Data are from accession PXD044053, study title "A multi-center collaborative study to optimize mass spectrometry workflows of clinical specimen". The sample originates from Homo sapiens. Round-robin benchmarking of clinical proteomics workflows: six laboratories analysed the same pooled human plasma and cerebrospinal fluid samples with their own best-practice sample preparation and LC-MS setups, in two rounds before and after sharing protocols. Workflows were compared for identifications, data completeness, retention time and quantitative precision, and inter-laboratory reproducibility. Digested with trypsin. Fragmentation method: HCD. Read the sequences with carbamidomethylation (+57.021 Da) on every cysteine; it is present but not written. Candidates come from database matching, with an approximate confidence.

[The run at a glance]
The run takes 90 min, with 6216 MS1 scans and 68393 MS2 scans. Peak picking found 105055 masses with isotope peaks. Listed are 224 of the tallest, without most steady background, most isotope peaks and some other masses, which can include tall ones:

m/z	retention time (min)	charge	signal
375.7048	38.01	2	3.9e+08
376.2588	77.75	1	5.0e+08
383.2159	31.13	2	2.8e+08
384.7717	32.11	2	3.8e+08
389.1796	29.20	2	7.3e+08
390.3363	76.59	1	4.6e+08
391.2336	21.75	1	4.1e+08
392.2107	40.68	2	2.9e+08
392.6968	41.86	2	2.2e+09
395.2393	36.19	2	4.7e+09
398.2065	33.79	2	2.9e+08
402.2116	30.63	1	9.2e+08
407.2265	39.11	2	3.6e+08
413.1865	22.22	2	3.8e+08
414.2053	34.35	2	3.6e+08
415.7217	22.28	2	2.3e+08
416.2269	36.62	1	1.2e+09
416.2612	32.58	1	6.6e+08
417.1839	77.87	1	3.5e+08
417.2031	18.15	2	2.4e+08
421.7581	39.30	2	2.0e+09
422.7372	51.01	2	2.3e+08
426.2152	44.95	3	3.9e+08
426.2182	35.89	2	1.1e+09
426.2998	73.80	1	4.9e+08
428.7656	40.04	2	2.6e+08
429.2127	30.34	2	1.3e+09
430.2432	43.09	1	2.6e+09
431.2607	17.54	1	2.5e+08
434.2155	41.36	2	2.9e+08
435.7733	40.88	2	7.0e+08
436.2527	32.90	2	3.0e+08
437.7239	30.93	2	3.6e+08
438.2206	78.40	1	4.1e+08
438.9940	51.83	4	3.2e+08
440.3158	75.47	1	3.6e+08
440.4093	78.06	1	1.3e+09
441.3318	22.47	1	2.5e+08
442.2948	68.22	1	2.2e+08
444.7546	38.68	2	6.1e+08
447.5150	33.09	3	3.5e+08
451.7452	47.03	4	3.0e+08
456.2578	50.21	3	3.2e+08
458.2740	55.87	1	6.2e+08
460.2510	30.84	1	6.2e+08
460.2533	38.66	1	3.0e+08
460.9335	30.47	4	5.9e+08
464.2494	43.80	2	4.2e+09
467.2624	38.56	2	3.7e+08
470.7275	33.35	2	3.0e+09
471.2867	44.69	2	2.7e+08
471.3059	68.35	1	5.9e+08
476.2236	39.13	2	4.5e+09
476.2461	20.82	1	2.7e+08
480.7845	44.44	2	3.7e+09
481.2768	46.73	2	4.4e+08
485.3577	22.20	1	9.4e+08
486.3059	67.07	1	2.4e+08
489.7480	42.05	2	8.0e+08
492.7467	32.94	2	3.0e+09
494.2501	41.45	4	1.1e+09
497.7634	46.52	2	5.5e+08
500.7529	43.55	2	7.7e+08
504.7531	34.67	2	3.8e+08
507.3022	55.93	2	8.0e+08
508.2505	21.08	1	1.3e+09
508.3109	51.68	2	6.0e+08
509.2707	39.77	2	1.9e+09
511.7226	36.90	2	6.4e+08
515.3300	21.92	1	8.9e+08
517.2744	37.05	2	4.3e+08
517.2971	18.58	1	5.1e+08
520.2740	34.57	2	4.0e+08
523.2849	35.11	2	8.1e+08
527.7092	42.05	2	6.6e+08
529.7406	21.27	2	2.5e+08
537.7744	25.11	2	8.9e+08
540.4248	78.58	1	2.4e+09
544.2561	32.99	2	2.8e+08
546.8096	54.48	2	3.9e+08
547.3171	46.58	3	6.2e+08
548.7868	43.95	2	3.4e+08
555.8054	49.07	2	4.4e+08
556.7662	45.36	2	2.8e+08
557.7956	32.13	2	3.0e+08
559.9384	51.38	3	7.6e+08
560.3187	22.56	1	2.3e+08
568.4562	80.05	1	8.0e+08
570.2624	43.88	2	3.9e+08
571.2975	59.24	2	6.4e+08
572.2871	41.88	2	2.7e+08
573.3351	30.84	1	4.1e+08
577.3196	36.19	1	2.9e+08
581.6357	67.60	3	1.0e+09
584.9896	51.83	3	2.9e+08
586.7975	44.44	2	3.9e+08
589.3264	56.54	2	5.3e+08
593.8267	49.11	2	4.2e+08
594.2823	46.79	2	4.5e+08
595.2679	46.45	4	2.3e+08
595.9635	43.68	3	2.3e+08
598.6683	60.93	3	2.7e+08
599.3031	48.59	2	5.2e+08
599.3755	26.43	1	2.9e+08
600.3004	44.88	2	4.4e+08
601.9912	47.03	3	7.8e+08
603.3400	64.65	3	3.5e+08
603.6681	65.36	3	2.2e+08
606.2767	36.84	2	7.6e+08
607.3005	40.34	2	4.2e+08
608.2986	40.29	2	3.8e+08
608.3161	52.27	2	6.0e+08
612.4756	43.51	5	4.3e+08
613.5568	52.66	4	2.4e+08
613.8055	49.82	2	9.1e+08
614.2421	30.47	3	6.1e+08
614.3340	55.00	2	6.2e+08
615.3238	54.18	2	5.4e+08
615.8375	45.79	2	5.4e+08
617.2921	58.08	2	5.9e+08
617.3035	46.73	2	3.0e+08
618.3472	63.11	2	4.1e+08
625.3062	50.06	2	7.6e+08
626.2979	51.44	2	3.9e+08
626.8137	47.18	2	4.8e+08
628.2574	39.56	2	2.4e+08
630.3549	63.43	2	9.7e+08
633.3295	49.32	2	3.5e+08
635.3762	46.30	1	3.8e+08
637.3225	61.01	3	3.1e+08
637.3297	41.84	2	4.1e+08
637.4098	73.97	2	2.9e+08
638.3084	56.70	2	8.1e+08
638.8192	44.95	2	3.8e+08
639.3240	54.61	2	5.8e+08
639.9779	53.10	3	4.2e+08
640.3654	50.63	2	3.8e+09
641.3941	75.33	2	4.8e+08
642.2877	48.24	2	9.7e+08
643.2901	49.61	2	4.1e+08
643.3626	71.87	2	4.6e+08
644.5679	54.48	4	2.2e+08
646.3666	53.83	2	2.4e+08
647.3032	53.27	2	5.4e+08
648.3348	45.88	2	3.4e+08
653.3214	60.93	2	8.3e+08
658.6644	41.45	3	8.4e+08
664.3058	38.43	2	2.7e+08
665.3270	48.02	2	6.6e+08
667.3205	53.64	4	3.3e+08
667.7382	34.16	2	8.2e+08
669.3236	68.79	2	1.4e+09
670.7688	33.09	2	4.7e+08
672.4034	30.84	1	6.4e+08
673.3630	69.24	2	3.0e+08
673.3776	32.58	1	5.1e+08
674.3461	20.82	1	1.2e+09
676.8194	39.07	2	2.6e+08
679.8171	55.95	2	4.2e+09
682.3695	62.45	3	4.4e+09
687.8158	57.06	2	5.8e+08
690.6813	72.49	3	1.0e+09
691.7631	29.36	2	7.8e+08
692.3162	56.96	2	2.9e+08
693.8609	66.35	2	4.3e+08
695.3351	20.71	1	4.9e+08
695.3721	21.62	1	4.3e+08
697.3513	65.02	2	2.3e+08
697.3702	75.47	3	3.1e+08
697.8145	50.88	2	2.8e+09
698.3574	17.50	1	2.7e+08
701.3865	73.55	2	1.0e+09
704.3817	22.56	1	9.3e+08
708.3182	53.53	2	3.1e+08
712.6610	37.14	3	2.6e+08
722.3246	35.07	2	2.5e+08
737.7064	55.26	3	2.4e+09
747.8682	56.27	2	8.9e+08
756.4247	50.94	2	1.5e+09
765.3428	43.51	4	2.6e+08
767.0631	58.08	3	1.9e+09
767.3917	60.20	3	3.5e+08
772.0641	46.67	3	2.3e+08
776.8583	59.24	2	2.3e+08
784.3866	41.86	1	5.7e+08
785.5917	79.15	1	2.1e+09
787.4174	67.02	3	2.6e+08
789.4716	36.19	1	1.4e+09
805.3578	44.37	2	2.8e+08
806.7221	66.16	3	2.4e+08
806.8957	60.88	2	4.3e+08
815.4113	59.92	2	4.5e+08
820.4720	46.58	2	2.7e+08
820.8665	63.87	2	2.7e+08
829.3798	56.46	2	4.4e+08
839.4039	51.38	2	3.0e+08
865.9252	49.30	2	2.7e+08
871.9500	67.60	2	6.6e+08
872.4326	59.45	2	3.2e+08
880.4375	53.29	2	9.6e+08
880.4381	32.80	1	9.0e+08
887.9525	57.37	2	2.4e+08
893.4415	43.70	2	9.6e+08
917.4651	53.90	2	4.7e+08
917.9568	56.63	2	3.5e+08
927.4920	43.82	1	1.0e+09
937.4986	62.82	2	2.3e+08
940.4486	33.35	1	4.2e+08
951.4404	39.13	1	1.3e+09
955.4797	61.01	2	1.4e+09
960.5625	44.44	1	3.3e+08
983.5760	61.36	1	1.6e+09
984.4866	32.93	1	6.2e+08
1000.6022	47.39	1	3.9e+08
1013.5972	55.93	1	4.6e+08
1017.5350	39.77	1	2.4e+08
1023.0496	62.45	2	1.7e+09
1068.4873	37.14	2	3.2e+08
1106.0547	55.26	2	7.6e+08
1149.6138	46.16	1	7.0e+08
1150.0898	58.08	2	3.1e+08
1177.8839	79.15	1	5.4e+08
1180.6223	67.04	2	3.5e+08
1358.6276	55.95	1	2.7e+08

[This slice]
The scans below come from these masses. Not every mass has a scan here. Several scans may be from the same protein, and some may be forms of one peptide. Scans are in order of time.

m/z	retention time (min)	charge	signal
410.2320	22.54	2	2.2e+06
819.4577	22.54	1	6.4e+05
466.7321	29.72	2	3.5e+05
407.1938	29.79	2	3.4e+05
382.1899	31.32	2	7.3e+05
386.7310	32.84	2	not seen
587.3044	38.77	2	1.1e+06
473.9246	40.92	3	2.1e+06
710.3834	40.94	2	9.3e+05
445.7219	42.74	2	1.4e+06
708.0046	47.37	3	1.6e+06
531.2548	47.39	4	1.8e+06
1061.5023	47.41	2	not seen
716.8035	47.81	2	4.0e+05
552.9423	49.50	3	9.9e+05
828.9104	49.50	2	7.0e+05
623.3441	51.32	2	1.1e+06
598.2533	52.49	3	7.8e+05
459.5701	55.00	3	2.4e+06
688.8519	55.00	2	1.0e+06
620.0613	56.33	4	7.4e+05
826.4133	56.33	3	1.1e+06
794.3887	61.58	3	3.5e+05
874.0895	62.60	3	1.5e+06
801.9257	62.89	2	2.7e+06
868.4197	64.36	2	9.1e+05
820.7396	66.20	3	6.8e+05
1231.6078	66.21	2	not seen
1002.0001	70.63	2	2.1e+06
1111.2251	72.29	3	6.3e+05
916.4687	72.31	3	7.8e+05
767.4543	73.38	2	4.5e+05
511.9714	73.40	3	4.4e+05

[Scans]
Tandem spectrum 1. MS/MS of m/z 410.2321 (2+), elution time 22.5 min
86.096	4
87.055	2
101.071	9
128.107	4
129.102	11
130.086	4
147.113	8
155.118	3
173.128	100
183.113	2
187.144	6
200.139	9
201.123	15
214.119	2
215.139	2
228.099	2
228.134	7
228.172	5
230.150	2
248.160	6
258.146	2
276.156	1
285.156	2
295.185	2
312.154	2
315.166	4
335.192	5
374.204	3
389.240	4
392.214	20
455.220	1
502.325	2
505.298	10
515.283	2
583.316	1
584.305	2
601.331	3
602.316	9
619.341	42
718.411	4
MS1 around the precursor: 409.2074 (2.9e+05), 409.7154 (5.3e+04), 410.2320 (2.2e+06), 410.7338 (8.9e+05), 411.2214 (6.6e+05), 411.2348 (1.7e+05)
Annotation:
- 147.113: y1
- 248.160: y2
- 335.192: y3
- 392.214: y4
- 505.298: y5
- 619.341: y6
- 718.411: y7
- 201.123: b2
- 315.166: b3
- 129.102: y1-H2O
- 130.086: y1-NH3
- 230.150: y2-H2O
- 374.204: y4-H2O
- 601.331: y6-H2O
- 602.316: y6-NH3
- 183.113: b2-H2O
- 173.128: a2
- 200.139: int. NI-CO
- 214.119: int. VN
- 228.134: int. NI
- 258.146: int. IGS
- 285.156: int. NIG
- 86.096: imm(L/I)
- 87.055: imm(N)
Candidate: TVNIGSTK
P(correct): 99%
Runners-up: none

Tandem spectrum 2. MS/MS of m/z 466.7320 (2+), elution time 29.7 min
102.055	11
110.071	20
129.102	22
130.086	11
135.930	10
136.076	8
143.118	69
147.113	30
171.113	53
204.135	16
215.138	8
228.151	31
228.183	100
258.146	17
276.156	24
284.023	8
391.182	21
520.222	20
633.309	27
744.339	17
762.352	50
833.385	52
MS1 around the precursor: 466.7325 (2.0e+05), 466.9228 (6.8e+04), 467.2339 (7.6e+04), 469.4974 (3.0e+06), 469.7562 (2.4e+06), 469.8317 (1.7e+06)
Annotation:
- 147.113: y1
- 276.156: y2
- 391.182: y3
- 520.222: y4
- 633.309: y5
- 762.352: y6
- 833.385: y7
- 171.113: b2
- 129.102: y1-H2O
- 130.086: y1-NH3
- 258.146: y2-H2O
- 744.339: y6-H2O
- 143.118: a2
- 102.055: imm(E)
Candidate: VAELEDEK
P(correct): 99%
Runners-up: none

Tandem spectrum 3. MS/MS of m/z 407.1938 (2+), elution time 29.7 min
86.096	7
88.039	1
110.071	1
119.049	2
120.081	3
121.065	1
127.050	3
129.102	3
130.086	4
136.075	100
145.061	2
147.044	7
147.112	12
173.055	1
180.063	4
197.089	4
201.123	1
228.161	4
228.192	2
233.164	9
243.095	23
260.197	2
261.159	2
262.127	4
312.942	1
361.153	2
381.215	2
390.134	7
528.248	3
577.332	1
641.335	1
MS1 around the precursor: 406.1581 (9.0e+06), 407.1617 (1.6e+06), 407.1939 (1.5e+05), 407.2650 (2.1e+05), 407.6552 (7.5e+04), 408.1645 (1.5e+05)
Annotation:
- 147.112: y1
- 381.215: y3
- 528.248: y4
- 641.335: y5
- 173.055: b2
- 129.102: y1-H2O
- 130.086: y1-NH3
- 577.332: y5-CH4SO
- 145.061: a2
- 86.096: imm(L/I)
- 88.039: imm(D)
- 136.075: imm(Y)
Candidate: GDLM(+15.99)AYK
P(correct): 98%
Runners-up: none

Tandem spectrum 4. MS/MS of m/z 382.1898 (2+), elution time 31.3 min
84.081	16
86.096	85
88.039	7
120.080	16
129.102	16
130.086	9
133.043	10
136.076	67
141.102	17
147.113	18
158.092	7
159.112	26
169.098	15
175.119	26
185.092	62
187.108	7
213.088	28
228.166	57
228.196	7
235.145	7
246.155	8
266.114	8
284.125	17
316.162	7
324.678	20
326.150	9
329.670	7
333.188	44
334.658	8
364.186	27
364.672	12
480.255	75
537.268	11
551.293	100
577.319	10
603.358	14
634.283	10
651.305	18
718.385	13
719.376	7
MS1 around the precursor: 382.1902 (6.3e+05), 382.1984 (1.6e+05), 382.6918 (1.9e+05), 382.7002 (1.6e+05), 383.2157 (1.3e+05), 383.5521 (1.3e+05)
Annotation:
- 175.119: y1
- 246.155: y2
- 333.188: y3
- 480.255: y4
- 551.293: y5
- 324.678: y6^2
- 213.088: b2
- 284.125: b3
- 158.092: y1-NH3
- 316.162: y3-NH3
- 266.114: b3-H2O
- 88.039: a1
- 185.092: a2
- 141.102: int. PA-CO
- 169.098: int. PA
- 120.080: imm(F)
Candidate: DPAFSAR
P(correct): 99%
Runners-up: none

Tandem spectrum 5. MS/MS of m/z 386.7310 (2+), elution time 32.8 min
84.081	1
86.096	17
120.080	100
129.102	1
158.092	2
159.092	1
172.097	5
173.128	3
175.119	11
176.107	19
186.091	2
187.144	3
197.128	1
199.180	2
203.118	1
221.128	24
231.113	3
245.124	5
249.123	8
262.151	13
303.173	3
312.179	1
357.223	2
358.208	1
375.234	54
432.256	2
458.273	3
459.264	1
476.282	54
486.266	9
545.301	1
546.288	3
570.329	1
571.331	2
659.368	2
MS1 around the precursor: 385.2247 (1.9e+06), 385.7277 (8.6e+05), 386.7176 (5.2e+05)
Annotation:
- 546.288: y5
- 659.368: y6
- 129.102: y1-H2O
- 199.180: a2
- 84.081: imm(K-NH3)
- 86.096: imm(L/I)
Candidate: LLGDVQK
P(correct): 65%
Runners-up: none

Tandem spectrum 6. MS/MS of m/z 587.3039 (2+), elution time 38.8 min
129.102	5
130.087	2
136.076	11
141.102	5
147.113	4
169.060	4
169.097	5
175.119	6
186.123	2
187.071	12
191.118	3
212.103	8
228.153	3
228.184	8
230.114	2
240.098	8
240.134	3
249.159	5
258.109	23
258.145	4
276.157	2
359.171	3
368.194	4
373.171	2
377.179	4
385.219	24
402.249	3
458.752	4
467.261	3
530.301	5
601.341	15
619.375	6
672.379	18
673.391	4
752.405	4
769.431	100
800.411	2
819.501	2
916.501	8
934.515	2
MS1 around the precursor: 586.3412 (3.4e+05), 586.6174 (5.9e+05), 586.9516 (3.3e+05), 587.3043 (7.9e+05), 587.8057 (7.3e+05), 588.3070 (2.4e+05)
Annotation:
- 175.119: y1
- 402.249: y3
- 530.301: y4
- 601.341: y5
- 672.379: y6
- 769.431: y7
- 385.219: y7^2
- 916.501: y8
- 458.752: y8^2
- 187.071: b2
- 258.109: b3
- 752.405: y7-NH3
- 169.060: b2-H2O
- 240.098: b3-H2O
- 230.114: a3
- 141.102: int. PA-CO
- 169.097: int. PA
- 240.134: int. PAA
- 368.194: int. PAAQ
- 467.261: int. PAAQV
Candidate: EGAFPAAQVQR
P(correct): 99%
Runners-up: none

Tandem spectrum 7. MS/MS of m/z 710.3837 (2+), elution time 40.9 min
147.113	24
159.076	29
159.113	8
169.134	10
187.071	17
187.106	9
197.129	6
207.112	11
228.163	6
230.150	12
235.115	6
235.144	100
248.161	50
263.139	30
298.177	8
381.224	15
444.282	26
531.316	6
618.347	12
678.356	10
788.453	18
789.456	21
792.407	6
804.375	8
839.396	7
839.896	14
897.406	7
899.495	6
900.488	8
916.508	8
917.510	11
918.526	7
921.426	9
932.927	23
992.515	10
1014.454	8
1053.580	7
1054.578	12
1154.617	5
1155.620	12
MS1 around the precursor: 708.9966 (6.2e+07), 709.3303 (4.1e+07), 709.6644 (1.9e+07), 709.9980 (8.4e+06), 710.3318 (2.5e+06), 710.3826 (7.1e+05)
Annotation:
- 147.113: y1
- 381.224: y3
- 678.356: y6
- 992.515: y9
- 187.106: b2
- 159.113: a2
Candidate: SVLQSINPAEPHK
P(correct): 90%
Runners-up: none

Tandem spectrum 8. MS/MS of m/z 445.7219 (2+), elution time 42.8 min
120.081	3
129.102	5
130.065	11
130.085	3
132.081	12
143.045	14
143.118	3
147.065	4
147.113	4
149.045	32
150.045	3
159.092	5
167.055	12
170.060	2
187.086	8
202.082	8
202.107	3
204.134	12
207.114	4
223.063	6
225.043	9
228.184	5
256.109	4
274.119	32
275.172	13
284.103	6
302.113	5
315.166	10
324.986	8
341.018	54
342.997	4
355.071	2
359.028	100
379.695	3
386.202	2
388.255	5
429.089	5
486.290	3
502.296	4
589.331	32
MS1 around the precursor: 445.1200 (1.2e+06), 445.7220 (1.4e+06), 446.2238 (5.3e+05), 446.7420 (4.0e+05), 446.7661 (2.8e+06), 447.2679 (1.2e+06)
Annotation:
- 147.113: y1
- 204.134: y2
- 275.172: y3
- 388.255: y4
- 502.296: y5
- 589.331: y6
- 302.113: b2
- 129.102: y1-H2O
- 130.085: y1-NH3
- 379.695: y7-NH3^2
- 284.103: b2-H2O
- 274.119: a2
- 315.166: int. SNL
- 386.202: int. SNLA
- 159.092: imm(W)
Candidate: DWSNLAGK
P(correct): 99%
Runners-up: none

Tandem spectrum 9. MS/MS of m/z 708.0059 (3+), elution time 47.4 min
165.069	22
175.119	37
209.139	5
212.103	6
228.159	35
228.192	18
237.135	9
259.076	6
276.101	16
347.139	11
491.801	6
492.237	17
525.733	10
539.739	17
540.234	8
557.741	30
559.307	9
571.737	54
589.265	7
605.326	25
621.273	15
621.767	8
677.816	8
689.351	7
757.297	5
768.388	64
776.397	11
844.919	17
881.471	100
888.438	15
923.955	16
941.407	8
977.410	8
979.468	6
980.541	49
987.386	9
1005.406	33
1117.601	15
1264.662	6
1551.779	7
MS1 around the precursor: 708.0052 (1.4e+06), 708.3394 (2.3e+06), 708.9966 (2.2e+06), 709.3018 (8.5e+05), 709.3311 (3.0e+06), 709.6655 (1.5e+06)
Annotation:
- 175.119: y1
- 492.237: y4
- 605.326: y5
- 768.388: y6
- 881.471: y7
- 980.541: y8
- 1117.601: y9
- 559.307: y9^2
- 1264.662: y10
- 1551.779: y13
- 776.397: y13^2
- 844.919: y14^2
- 888.438: y15^2
- 923.955: y16^2
- 276.101: b2
- 347.139: b3
- 757.297: b7
- 1005.406: b9
- 571.737: b10^2
- 621.273: b11^2
- 677.816: b12^2
- 979.468: y17-NH3^2
- 212.103: b2-CH4SO
- 259.076: b2-NH3
- 941.407: b9-CH4SO
- 987.386: b9-H2O
- 977.410: a9
- 209.139: int. HV-CO
- 237.135: int. HV
Candidate: M(+15.99)QASHGETFHVLYLTTDR
P(correct): 99%
Runners-up: none

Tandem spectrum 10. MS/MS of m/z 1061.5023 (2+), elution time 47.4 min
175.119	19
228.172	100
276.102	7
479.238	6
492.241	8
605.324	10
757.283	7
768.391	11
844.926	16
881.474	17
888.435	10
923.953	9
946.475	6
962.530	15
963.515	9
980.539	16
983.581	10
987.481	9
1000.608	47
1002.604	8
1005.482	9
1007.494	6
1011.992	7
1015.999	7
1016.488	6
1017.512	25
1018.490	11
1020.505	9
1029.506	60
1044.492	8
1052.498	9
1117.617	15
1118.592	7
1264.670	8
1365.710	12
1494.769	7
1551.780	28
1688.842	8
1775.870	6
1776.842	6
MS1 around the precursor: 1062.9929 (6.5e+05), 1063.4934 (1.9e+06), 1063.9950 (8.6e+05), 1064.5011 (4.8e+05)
Same neutral mass as scan 9, in a different charge state and at about the same time. Recurring here: that scan's y6, y7, y8, y10, y13, y14^2, y15^2 and y16^2.
Annotation:
- 175.119: y1
- 492.241: y4
- 605.324: y5
- 768.391: y6
- 881.474: y7
- 980.539: y8
- 1264.670: y10
- 1365.710: y11
- 1494.769: y12
- 1551.780: y13
- 1688.842: y14
- 844.926: y14^2
- 1775.870: y15
- 888.435: y15^2
- 923.953: y16^2
- 276.102: b2
- 757.283: b7
- 962.530: y8-H2O
- 963.515: y8-NH3
- 1029.506: prec-CH4SO^2
- 1052.498: prec-H2O^2
Candidate: M(+15.99)QASHGETFHVLYLTTDR
P(correct): 99%
Runners-up: none

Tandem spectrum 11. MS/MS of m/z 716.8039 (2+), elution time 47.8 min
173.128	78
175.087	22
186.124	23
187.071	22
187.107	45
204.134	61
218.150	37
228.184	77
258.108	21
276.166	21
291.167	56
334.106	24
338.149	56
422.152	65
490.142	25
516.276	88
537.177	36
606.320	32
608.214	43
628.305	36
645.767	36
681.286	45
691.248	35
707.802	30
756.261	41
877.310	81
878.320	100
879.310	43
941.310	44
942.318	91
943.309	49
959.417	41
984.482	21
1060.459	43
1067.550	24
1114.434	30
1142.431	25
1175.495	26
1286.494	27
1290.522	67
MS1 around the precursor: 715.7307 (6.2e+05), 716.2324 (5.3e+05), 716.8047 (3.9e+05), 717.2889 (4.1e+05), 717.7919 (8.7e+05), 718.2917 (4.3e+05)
Annotation:
- 204.134: y2
- 291.167: y3
- 606.320: y6
- 1175.495: y10
- 1290.522: y11
- 645.767: y11^2
- 681.286: y12^2
- 258.108: b3
- 1142.431: b10
- 1286.494: b12
- 186.124: y2-H2O
- 187.107: y2-NH3
- 707.802: prec-H2O^2
Candidate: AADETWEPFASGK and an aluminium ion in place of three protons (+23.958 Da), position not fixed by the fragments
P(correct): 90%
Runners-up: none

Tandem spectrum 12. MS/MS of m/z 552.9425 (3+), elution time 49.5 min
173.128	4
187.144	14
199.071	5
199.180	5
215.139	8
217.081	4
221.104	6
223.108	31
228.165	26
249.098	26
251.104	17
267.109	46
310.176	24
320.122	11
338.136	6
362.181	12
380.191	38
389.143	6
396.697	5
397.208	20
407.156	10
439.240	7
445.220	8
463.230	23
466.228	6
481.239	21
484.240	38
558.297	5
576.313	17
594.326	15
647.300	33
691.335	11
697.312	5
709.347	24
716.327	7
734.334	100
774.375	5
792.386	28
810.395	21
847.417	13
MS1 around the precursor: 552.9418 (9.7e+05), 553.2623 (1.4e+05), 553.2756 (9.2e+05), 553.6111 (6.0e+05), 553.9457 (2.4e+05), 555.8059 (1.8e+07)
Annotation:
- 310.176: y2
- 397.208: y3
- 484.240: y4
- 647.300: y5
- 734.334: y6
- 847.417: y7
- 267.109: b2
- 380.191: b3
- 481.239: b4
- 594.326: b5
- 709.347: b6
- 810.395: b7
- 466.228: y4-H2O
- 716.327: y6-H2O
- 249.098: b2-H2O
- 362.181: b3-H2O
- 463.230: b4-H2O
- 576.313: b5-H2O
- 691.335: b6-H2O
- 792.386: b7-H2O
- 396.697: b7-H2O^2
- 187.144: int. IT-CO
- 199.071: int. DT-H2O
- 215.139: int. IT
- 217.081: int. DT
- 223.108: int. SY-CO
- 251.104: int. SY
- 320.122: int. SYS-H2O
- 338.136: int. SYS
Candidate: EHITLDTLSYSSYK
P(correct): 99%
Runners-up: none

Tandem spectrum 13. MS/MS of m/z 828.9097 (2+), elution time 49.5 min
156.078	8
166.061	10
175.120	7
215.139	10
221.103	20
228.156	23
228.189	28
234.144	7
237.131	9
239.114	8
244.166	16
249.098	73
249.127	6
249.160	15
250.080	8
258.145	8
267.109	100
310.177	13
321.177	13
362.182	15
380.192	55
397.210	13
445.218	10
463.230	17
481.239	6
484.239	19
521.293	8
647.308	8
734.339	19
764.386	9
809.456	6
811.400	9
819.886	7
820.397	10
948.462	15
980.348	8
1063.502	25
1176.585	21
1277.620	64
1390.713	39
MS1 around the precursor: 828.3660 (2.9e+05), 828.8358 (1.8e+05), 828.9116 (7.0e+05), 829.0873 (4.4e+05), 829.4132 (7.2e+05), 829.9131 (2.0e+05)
The same neutral mass as scan 12, in a different charge state and at about the same time. Recurring here: scan 12's b2, b3, b4, y2, y3, y4, y5 and y6.
Annotation:
- 310.177: y2
- 397.210: y3
- 484.239: y4
- 647.308: y5
- 734.339: y6
- 948.462: y8
- 1063.502: y9
- 1176.585: y10
- 1277.620: y11
- 1390.713: y12
- 764.386: y13^2
- 267.109: b2
- 380.192: b3
- 481.239: b4
- 249.098: b2-H2O
- 362.182: b3-H2O
- 463.230: b4-H2O
- 239.114: a2
- 820.397: prec-NH3^2
- 215.139: int. IT
Candidate: EHITLDTLSYSSYK
P(correct): 99%
Runners-up: none

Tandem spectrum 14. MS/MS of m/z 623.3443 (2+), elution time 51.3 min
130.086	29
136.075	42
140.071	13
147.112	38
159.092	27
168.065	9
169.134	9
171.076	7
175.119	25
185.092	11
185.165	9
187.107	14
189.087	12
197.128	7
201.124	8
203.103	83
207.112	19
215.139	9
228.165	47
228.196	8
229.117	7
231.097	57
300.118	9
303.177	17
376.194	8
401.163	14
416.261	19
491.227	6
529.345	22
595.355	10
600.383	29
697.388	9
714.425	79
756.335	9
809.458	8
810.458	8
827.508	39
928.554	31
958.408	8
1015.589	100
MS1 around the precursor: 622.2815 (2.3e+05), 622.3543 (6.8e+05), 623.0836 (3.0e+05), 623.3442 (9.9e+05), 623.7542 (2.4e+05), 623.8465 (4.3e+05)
Annotation:
- 175.119: y1
- 303.177: y2
- 416.261: y3
- 529.345: y4
- 600.383: y5
- 714.425: y6
- 827.508: y7
- 928.554: y8
- 1015.589: y9
- 231.097: b2
- 300.118: b3-H2O
- 401.163: b4-H2O
- 203.103: a2
- 171.076: int. ST-H2O
- 189.087: int. ST
- 197.128: int. TL-H2O
- 215.139: int. TL
Candidate: TESTLNALLQR
P(correct): 99%
Runners-up: none

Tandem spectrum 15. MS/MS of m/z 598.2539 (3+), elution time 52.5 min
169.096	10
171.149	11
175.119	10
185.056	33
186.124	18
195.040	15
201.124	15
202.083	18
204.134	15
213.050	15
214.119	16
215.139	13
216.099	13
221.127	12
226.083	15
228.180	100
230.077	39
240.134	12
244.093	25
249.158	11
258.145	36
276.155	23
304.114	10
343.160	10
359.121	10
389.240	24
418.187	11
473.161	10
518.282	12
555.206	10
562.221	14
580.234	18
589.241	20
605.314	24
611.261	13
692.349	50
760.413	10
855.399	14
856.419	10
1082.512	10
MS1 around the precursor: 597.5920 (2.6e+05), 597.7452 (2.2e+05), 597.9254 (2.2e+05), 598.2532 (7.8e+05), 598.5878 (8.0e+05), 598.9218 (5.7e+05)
Annotation:
- 276.155: y2
- 389.240: y3
- 518.282: y4
- 605.314: y5
- 692.349: y6
- 855.399: y7
- 611.261: y10^2
- 230.077: b2
- 359.121: b3
- 473.161: b4
- 258.145: y2-H2O
- 213.050: b2-NH3
- 555.206: b5-NH3
- 202.083: a2
- 304.114: int. SSE
- 343.160: int. ENV
Candidate: DNENVVNEYSSELEK + an aluminium ion in place of three protons (+23.958 Da) (site open)
P(correct): 90%
Runners-up: none

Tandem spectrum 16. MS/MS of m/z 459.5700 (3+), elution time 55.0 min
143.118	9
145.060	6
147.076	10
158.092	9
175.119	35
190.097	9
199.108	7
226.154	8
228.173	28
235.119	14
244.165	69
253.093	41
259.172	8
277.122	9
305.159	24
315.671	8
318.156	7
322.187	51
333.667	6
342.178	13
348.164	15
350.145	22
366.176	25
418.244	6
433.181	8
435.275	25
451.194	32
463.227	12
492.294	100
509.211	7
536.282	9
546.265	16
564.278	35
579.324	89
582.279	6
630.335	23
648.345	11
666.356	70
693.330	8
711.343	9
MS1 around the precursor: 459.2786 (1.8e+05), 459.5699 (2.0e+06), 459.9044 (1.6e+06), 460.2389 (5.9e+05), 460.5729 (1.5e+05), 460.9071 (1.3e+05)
Annotation:
- 175.119: y1
- 322.187: y2
- 435.275: y3
- 492.294: y4
- 579.324: y5
- 666.356: y6
- 199.108: b2
- 451.194: b4
- 564.278: b5
- 711.343: b6
- 158.092: y1-NH3
- 305.159: y2-NH3
- 418.244: y3-NH3
- 648.345: y6-H2O
- 318.156: b3-H2O
- 433.181: b4-H2O
- 546.265: b5-H2O
- 693.330: b6-H2O
- 536.282: a5
- 145.060: int. SG
- 235.119: int. PH
- 253.093: int. HD
- 350.145: int. PHD
- 366.176: int. HDL
- 463.227: int. PHDL
Candidate: TPHDLFSSGLFR
P(correct): 99%
Runners-up: none

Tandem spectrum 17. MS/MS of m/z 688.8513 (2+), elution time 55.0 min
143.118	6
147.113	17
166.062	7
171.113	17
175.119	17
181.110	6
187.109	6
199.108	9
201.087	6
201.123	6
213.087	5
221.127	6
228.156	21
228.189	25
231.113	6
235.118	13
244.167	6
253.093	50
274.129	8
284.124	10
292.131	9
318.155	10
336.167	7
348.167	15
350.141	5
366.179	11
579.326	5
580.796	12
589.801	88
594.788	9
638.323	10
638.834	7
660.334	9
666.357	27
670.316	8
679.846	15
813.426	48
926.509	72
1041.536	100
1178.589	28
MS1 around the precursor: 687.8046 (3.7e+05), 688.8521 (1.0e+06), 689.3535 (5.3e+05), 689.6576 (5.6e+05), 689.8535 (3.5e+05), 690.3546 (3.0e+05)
The same neutral mass as scan 16, at another charge and at about the same time. Recurring here: that scan's b2, y1, y5 and y6.
Annotation:
- 175.119: y1
- 579.326: y5
- 666.357: y6
- 813.426: y7
- 926.509: y8
- 1041.536: y9
- 1178.589: y10
- 589.801: y10^2
- 638.323: y11^2
- 199.108: b2
- 336.167: b3
- 580.796: y10-H2O^2
- 318.155: b3-H2O
- 171.113: a2
- 679.846: prec-H2O^2
- 235.118: int. PH
- 253.093: int. HD
- 366.179: int. HDL
Candidate: TPHDLFSSGLFR
P(correct): 99%
Runners-up: none

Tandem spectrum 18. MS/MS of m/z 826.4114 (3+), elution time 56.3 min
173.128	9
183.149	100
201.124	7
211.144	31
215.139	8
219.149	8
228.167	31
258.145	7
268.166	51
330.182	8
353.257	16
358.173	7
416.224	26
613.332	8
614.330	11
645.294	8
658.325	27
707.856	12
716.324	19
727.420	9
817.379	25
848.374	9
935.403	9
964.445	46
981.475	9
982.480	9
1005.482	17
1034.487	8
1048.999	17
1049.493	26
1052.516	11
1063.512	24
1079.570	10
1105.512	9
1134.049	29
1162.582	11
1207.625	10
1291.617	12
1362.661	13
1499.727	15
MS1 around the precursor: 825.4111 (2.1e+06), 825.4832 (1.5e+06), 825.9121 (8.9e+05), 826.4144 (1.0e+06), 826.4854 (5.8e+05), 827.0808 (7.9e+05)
Annotation:
- 416.224: y4
- 645.294: y6
- 716.324: y7
- 817.379: y8
- 964.445: y9
- 1063.512: y10
- 1162.582: y11
- 1291.617: y12
- 1362.661: y13
- 201.124: b2
- 258.145: b3
- 658.325: b12^2
- 707.856: b13^2
- 173.128: a2
Candidate: SLGISPFHEFAEVVFTANDSGPR
P(correct): 99%
Runners-up: none

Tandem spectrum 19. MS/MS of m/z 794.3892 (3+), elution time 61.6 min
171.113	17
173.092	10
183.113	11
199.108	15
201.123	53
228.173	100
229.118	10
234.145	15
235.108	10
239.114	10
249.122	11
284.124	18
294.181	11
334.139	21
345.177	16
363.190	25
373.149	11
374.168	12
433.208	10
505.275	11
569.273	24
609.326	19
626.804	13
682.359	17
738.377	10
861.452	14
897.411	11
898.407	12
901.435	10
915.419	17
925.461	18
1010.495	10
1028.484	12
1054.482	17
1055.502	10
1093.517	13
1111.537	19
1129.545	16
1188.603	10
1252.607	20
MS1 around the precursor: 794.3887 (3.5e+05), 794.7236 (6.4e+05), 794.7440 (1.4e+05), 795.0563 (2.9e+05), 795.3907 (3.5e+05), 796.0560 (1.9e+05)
Annotation:
- 294.181: y2
- 569.273: y4
- 682.359: y5
- 925.461: y7
- 1252.607: y10
- 626.804: y10^2
- 229.118: b2
- 915.419: b8
- 1129.545: b10
- 505.275: y4-CH4SO
- 1188.603: y10-CH4SO
- 901.435: y15-H2O^2
- 374.168: b3-H2O
- 897.411: b8-H2O
- 1010.495: b9-H2O
- 1111.537: b10-H2O
- 201.123: a2
- 171.113: int. AV
- 199.108: int. TP
- 235.108: int. YA
- 239.114: int. TH
- 373.149: int. EGW
- 898.407: b8-H2O+i
Candidate: EVYAVTHDLTPTEGWIM(+15.99)QFK
P(correct): 90%
Runners-up: none

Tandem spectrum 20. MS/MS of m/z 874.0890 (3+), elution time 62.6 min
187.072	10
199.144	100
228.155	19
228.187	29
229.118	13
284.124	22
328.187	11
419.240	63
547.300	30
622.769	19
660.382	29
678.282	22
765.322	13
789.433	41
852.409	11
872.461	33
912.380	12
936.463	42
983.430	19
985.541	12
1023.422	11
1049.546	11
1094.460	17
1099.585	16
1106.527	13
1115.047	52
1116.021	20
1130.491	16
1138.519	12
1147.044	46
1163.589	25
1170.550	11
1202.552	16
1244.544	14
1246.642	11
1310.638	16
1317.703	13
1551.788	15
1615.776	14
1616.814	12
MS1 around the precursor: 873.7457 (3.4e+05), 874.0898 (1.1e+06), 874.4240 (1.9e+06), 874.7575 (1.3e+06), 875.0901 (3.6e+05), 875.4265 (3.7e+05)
Annotation:
- 419.240: y3
- 547.300: y4
- 660.382: y5
- 789.433: y6
- 936.463: y7
- 1049.546: y8
- 1163.589: y9
- 1147.044: y19^2
- 199.144: b2
- 328.187: b3
- 872.461: y7-CH4SO
- 985.541: y8-CH4SO
- 1099.585: y9-CH4SO
- 1317.703: y11-CH4SO
- 1551.788: y13-CH4SO
- 1115.047: y19-CH4SO^2
- 1138.519: y19-NH3^2
- 1202.552: y20-H2O^2
- 1310.638: prec^2
- 187.072: int. GE
- 229.118: int. VE
- 284.124: int. EPG
- 678.282: int. PGEQEH
Candidate: VVEPGEQEHSFAFNIM(+15.99)EIQPFR
P(correct): 99%
Runners-up: none

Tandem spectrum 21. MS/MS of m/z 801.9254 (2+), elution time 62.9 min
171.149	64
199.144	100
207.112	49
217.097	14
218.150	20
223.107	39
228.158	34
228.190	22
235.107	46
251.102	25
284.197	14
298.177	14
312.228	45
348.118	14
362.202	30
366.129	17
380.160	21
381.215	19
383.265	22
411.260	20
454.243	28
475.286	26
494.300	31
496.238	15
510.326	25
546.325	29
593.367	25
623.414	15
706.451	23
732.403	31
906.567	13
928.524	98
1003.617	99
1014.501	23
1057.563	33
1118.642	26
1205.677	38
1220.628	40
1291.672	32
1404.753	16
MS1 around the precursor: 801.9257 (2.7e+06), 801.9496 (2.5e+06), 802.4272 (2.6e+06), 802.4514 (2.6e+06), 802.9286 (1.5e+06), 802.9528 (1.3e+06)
Annotation:
- 218.150: y2
- 381.215: y3
- 494.300: y4
- 593.367: y5
- 706.451: y6
- 906.567: y8
- 1003.617: y9
- 1118.642: y10
- 1205.677: y11
- 235.107: b2
- 217.097: b2-H2O
- 380.160: b3-H2O
- 207.112: a2
- 298.177: int. PSI
- 348.118: int. YSD-H2O
- 366.129: int. YSD
- 411.260: int. PSII
- 510.326: int. PSIIV
- 623.414: int. PSIIVL
Candidate: FSYSDPSIIVLYAK
P(correct): 99%
Runners-up: none

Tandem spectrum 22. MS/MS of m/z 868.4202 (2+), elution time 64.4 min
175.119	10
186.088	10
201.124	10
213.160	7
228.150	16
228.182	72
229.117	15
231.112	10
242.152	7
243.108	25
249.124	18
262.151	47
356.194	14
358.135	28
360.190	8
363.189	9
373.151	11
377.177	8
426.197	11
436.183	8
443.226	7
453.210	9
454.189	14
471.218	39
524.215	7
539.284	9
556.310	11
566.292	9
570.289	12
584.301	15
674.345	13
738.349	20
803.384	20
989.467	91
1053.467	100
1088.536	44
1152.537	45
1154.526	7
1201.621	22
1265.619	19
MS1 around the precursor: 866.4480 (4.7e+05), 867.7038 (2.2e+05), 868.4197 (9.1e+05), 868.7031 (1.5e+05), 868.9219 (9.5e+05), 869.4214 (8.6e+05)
Annotation:
- 175.119: y1
- 262.151: y2
- 377.177: y3
- 524.215: y4
- 738.349: y6
- 1053.467: y8
- 1152.537: y9
- 1265.619: y10
- 229.117: b2
- 471.218: b5
- 584.301: b6
- 674.345: y6-CH4SO
- 803.384: y7-CH4SO
- 989.467: y8-CH4SO
- 1088.536: y9-CH4SO
- 1201.621: y10-CH4SO
- 453.210: b5-H2O
- 454.189: b5-NH3
- 566.292: b6-H2O
- 201.124: a2
- 443.226: a5
- 556.310: a6
- 186.088: int. GQ
- 213.160: int. LV
- 242.152: int. QL
- 243.108: int. GGQ
- 356.194: int. GGQL
- 358.135: int. DGGQ
Candidate: LDGGQLVWETLM(+15.99)DSR
P(correct): 99%
Runners-up: none

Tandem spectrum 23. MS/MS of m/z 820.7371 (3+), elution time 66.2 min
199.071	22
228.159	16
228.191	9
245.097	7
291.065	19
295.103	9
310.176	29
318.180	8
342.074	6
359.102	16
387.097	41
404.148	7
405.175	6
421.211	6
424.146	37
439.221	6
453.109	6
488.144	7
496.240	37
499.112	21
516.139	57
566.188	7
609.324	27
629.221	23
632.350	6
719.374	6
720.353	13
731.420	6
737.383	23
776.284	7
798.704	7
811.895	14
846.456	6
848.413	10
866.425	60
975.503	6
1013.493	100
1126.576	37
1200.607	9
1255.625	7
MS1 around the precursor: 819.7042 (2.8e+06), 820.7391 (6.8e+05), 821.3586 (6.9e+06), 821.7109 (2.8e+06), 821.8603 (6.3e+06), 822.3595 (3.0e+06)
Annotation:
- 632.350: y5
- 731.420: y6
- 846.456: y7
- 975.503: y8
- 1200.607: y11
- 811.895: y17^2
- 318.180: b3
Candidate: GFIYPM(+15.99)LPGGPGGPGAEDVAVWTR
P(correct): 90%
Runners-up: none

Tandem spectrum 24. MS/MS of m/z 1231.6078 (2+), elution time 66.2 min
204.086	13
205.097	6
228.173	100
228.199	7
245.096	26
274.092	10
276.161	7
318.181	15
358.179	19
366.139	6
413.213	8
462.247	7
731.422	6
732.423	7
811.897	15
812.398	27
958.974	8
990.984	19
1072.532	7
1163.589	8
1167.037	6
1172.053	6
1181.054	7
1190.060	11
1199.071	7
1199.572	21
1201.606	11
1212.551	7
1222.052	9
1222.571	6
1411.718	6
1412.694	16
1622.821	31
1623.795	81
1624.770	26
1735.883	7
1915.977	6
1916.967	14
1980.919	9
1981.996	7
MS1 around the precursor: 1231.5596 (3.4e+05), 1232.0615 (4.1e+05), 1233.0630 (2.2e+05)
Annotation:
- 462.247: y3
- 731.422: y6
- 1411.718: y14
- 1622.821: y17
- 811.897: y17^2
- 1735.883: y18
- 205.097: b2
- 318.181: b3
- 1915.977: y20-CH4SO
- 1980.919: b21-H2O
- 732.423: y6+i
- 812.398: y17^2+i
- 1916.967: y20-CH4SO+i
Candidate: GFIYPM(+15.99)LPGGPGGPGAEDVAVWTR selected as M+2
P(correct): 85%
Runners-up: GFIYP(+15.99)MLPGGPGGPGAEDVAVWTR selected as M+2 (5%)
The fragments leave the site open.

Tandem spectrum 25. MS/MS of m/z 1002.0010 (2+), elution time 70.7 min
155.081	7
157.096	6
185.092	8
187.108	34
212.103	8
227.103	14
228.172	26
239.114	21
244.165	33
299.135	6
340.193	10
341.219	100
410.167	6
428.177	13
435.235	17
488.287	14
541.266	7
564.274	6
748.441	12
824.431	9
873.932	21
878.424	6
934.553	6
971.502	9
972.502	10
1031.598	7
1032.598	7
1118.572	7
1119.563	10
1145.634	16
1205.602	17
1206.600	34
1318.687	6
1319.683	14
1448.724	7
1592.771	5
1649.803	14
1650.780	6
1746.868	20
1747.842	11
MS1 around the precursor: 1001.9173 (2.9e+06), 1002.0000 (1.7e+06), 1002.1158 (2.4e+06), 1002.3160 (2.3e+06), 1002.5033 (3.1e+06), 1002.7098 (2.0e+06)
Annotation:
- 435.235: y3
- 564.274: y4
- 824.431: y6
- 971.502: y7
- 1118.572: y8
- 1205.602: y9
- 1318.687: y10
- 972.502: y7+i
Candidate: TGVPGGSEISFFFLEPYR
P(correct): 90%
Runners-up: none

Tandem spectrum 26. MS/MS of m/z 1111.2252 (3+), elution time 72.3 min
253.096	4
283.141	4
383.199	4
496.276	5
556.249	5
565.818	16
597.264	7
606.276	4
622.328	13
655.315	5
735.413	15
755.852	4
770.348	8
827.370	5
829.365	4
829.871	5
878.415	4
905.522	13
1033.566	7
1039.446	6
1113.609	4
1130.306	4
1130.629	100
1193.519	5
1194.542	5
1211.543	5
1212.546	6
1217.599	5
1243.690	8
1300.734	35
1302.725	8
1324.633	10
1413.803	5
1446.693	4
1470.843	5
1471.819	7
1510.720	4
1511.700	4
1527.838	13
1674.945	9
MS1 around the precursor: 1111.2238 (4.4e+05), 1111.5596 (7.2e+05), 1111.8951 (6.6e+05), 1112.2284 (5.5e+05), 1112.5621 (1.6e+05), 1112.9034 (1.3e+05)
Annotation:
- 622.328: y5
- 735.413: y6
- 905.522: y8
- 1033.566: y9
- 1130.629: y10
- 565.818: y10^2
- 1300.734: y12
- 1413.803: y13
- 1470.843: y14
- 1527.838: y15
- 1674.945: y16
- 556.249: b5
- 655.315: b6
- 770.348: b7
- 827.370: b8
- 1039.446: b10
- 1211.543: b12
- 606.276: b12^2
- 1324.633: b13
- 1510.720: b14
- 755.852: b14^2
- 829.365: b15^2
- 1113.609: y10-NH3
- 1193.519: b12-H2O
- 597.264: b12-H2O^2
- 1446.693: b14-CH4SO
- 283.141: int. PQG
- 829.871: b15^2+i
- 1212.546: b12+i
Candidate: LGHTM(+15.99)VDGPDATLWM(+15.99)FGGLGLPQGLLGNLYR
P(correct): 99%
Runners-up: none

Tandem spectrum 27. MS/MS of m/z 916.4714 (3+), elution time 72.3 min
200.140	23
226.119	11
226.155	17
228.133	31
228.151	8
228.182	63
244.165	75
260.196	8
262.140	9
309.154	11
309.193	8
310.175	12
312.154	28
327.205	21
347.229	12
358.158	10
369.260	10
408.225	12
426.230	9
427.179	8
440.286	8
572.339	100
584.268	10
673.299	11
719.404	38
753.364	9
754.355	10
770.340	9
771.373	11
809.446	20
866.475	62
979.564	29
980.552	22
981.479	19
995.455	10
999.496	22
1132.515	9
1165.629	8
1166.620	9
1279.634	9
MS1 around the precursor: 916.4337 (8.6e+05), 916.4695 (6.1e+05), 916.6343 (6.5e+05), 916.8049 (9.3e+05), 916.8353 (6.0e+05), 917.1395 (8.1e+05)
Annotation:
- 347.229: y3
- 572.339: y6
- 719.404: y7
- 866.475: y8
- 979.564: y9
- 1165.629: y10
- 228.133: b2
- 327.205: b3
- 440.286: b4
- 999.496: b9
- 309.193: b3-H2O
- 310.175: b3-NH3
- 754.355: b7-NH3
- 981.479: b9-H2O
- 200.140: a2
- 226.119: int. PGA
- 312.154: int. DPV
- 358.158: int. LED
- 408.225: int. LFF
- 426.230: int. PGATV
- 427.179: int. DPVD
- 584.268: int. PVDTGN
Candidate: QVVLEDSLDPVDTGNWLFFPGATVK
P(correct): 90%
Runners-up: none

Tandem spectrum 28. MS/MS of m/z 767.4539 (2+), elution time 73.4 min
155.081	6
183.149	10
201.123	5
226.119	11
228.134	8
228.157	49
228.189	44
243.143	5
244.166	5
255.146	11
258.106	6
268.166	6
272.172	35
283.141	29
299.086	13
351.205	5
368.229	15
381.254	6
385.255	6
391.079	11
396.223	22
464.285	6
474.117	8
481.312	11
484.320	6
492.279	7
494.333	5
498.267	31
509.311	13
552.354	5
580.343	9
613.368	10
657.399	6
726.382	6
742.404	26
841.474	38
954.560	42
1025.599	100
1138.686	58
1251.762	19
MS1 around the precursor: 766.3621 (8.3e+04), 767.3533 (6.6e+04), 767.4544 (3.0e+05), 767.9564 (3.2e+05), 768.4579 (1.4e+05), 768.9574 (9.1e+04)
Annotation:
- 272.172: y2
- 385.255: y3
- 484.320: y4
- 613.368: y5
- 742.404: y6
- 841.474: y7
- 954.560: y8
- 1025.599: y9
- 1138.686: y10
- 1251.762: y11
- 155.081: b2
- 283.141: b3
- 396.223: b4
- 509.311: b5
- 580.343: b6
- 368.229: y3-NH3
- 492.279: b5-NH3
- 255.146: a3
- 481.312: a5
- 552.354: a6
- 226.119: int. PQ
Candidate: GPQLLALVEEVLPR
P(correct): 99%
Runners-up: none

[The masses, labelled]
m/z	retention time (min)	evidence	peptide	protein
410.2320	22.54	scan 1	TVNIGSTK	SEMA7A
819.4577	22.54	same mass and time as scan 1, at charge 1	TVNIGSTK	SEMA7A
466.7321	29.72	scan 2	VAELEDEK	NPTX2
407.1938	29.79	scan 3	GDLM(+15.99)AYK	MEGF8
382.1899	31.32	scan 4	DPAFSAR	MEGF8
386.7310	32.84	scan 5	LLGDVQK (uncertain)	SIGLEC5 (or a close relative), if the peptide is right
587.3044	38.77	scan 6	EGAFPAAQVQR	ST6GAL2
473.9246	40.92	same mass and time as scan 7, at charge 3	SVLQSINPAEPHK	SEMA7A
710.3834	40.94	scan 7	SVLQSINPAEPHK	SEMA7A
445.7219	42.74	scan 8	DWSNLAGK	PODXL2
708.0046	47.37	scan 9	M(+15.99)QASHGETFHVLYLTTDR	SEMA7A
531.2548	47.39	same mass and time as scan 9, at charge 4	M(+15.99)QASHGETFHVLYLTTDR	SEMA7A
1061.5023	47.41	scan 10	M(+15.99)QASHGETFHVLYLTTDR	SEMA7A
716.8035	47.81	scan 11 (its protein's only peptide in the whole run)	AADETWEPFASGK, carrying an aluminium ion in place of three protons (+23.958 Da) at an undetermined site	TTR of Bos taurus, a contaminant (rests on one peptide)
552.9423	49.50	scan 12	EHITLDTLSYSSYK	RELN
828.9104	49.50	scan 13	EHITLDTLSYSSYK	RELN
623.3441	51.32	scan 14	TESTLNALLQR	NPTX2
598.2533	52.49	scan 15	DNENVVNEYSSELEK with an aluminium ion in place of three protons (+23.958 Da) (unlocalised)	FGB
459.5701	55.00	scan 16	TPHDLFSSGLFR	MEGF8
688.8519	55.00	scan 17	TPHDLFSSGLFR	MEGF8
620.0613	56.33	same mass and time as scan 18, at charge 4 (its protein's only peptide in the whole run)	SLGISPFHEFAEVVFTANDSGPR	TTR of Bos taurus, a contaminant (rests on one peptide)
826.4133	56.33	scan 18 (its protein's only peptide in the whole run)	SLGISPFHEFAEVVFTANDSGPR	TTR of Bos taurus, a contaminant (rests on one peptide)
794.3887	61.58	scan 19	EVYAVTHDLTPTEGWIM(+15.99)QFK	RELN
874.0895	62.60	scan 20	VVEPGEQEHSFAFNIM(+15.99)EIQPFR	SEMA7A
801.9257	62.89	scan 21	FSYSDPSIIVLYAK	RELN
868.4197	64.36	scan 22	LDGGQLVWETLM(+15.99)DSR	MEGF8
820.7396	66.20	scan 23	GFIYPM(+15.99)LPGGPGGPGAEDVAVWTR	MEGF8
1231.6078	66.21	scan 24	GFIYPM(+15.99)LPGGPGGPGAEDVAVWTR selected as M+2 (site uncertain)	MEGF8
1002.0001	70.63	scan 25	TGVPGGSEISFFFLEPYR	MEGF8
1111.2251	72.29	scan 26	LGHTM(+15.99)VDGPDATLWM(+15.99)FGGLGLPQGLLGNLYR	MEGF8
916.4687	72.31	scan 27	QVVLEDSLDPVDTGNWLFFPGATVK	RELN
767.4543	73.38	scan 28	GPQLLALVEEVLPR	PODXL2
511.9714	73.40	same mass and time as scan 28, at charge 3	GPQLLALVEEVLPR	PODXL2

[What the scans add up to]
- Scans 1, 7, 9, 10 and 20: 4 peptides of Semaphorin-7A (SEMA7A, O75326). These scans cover residues 110-117, 416-433, 439-460 and 527-539 of its 666 residues.
- Scans 2 and 14: 2 peptides of Neuronal pentraxin-2 (NPTX2, P47972). These scans cover residues 177-184 and 198-208 of its 431 residues.
- Scans 3, 4, 16, 17, 22, 23, 24, 25 and 26: 7 peptides of Multiple epidermal growth factor-like domains protein 8 (MEGF8, Q7Z7M0). These scans cover residues 222-228, 354-365, 538-544, 724-747, 827-844, 1484-1498 and 1511-1541 of its 2845 residues.
- Scans 8 and 28: 2 peptides of Podocalyxin-like protein 2 (PODXL2, Q9NZ53). These scans cover residues 382-389 and 410-423 of its 605 residues.
- Scans 11 and 18: 2 peptides of Transthyretin (TTR, O46375, Bos taurus), a common contaminant. These scans cover residues 56-68 and 101-123 of its 147 residues.
- Scans 12, 13, 19, 21 and 27: 4 peptides of Reelin (RELN, P78509). These scans cover residues 275-288, 357-381, 505-518 and 2739-2758 of its 3460 residues.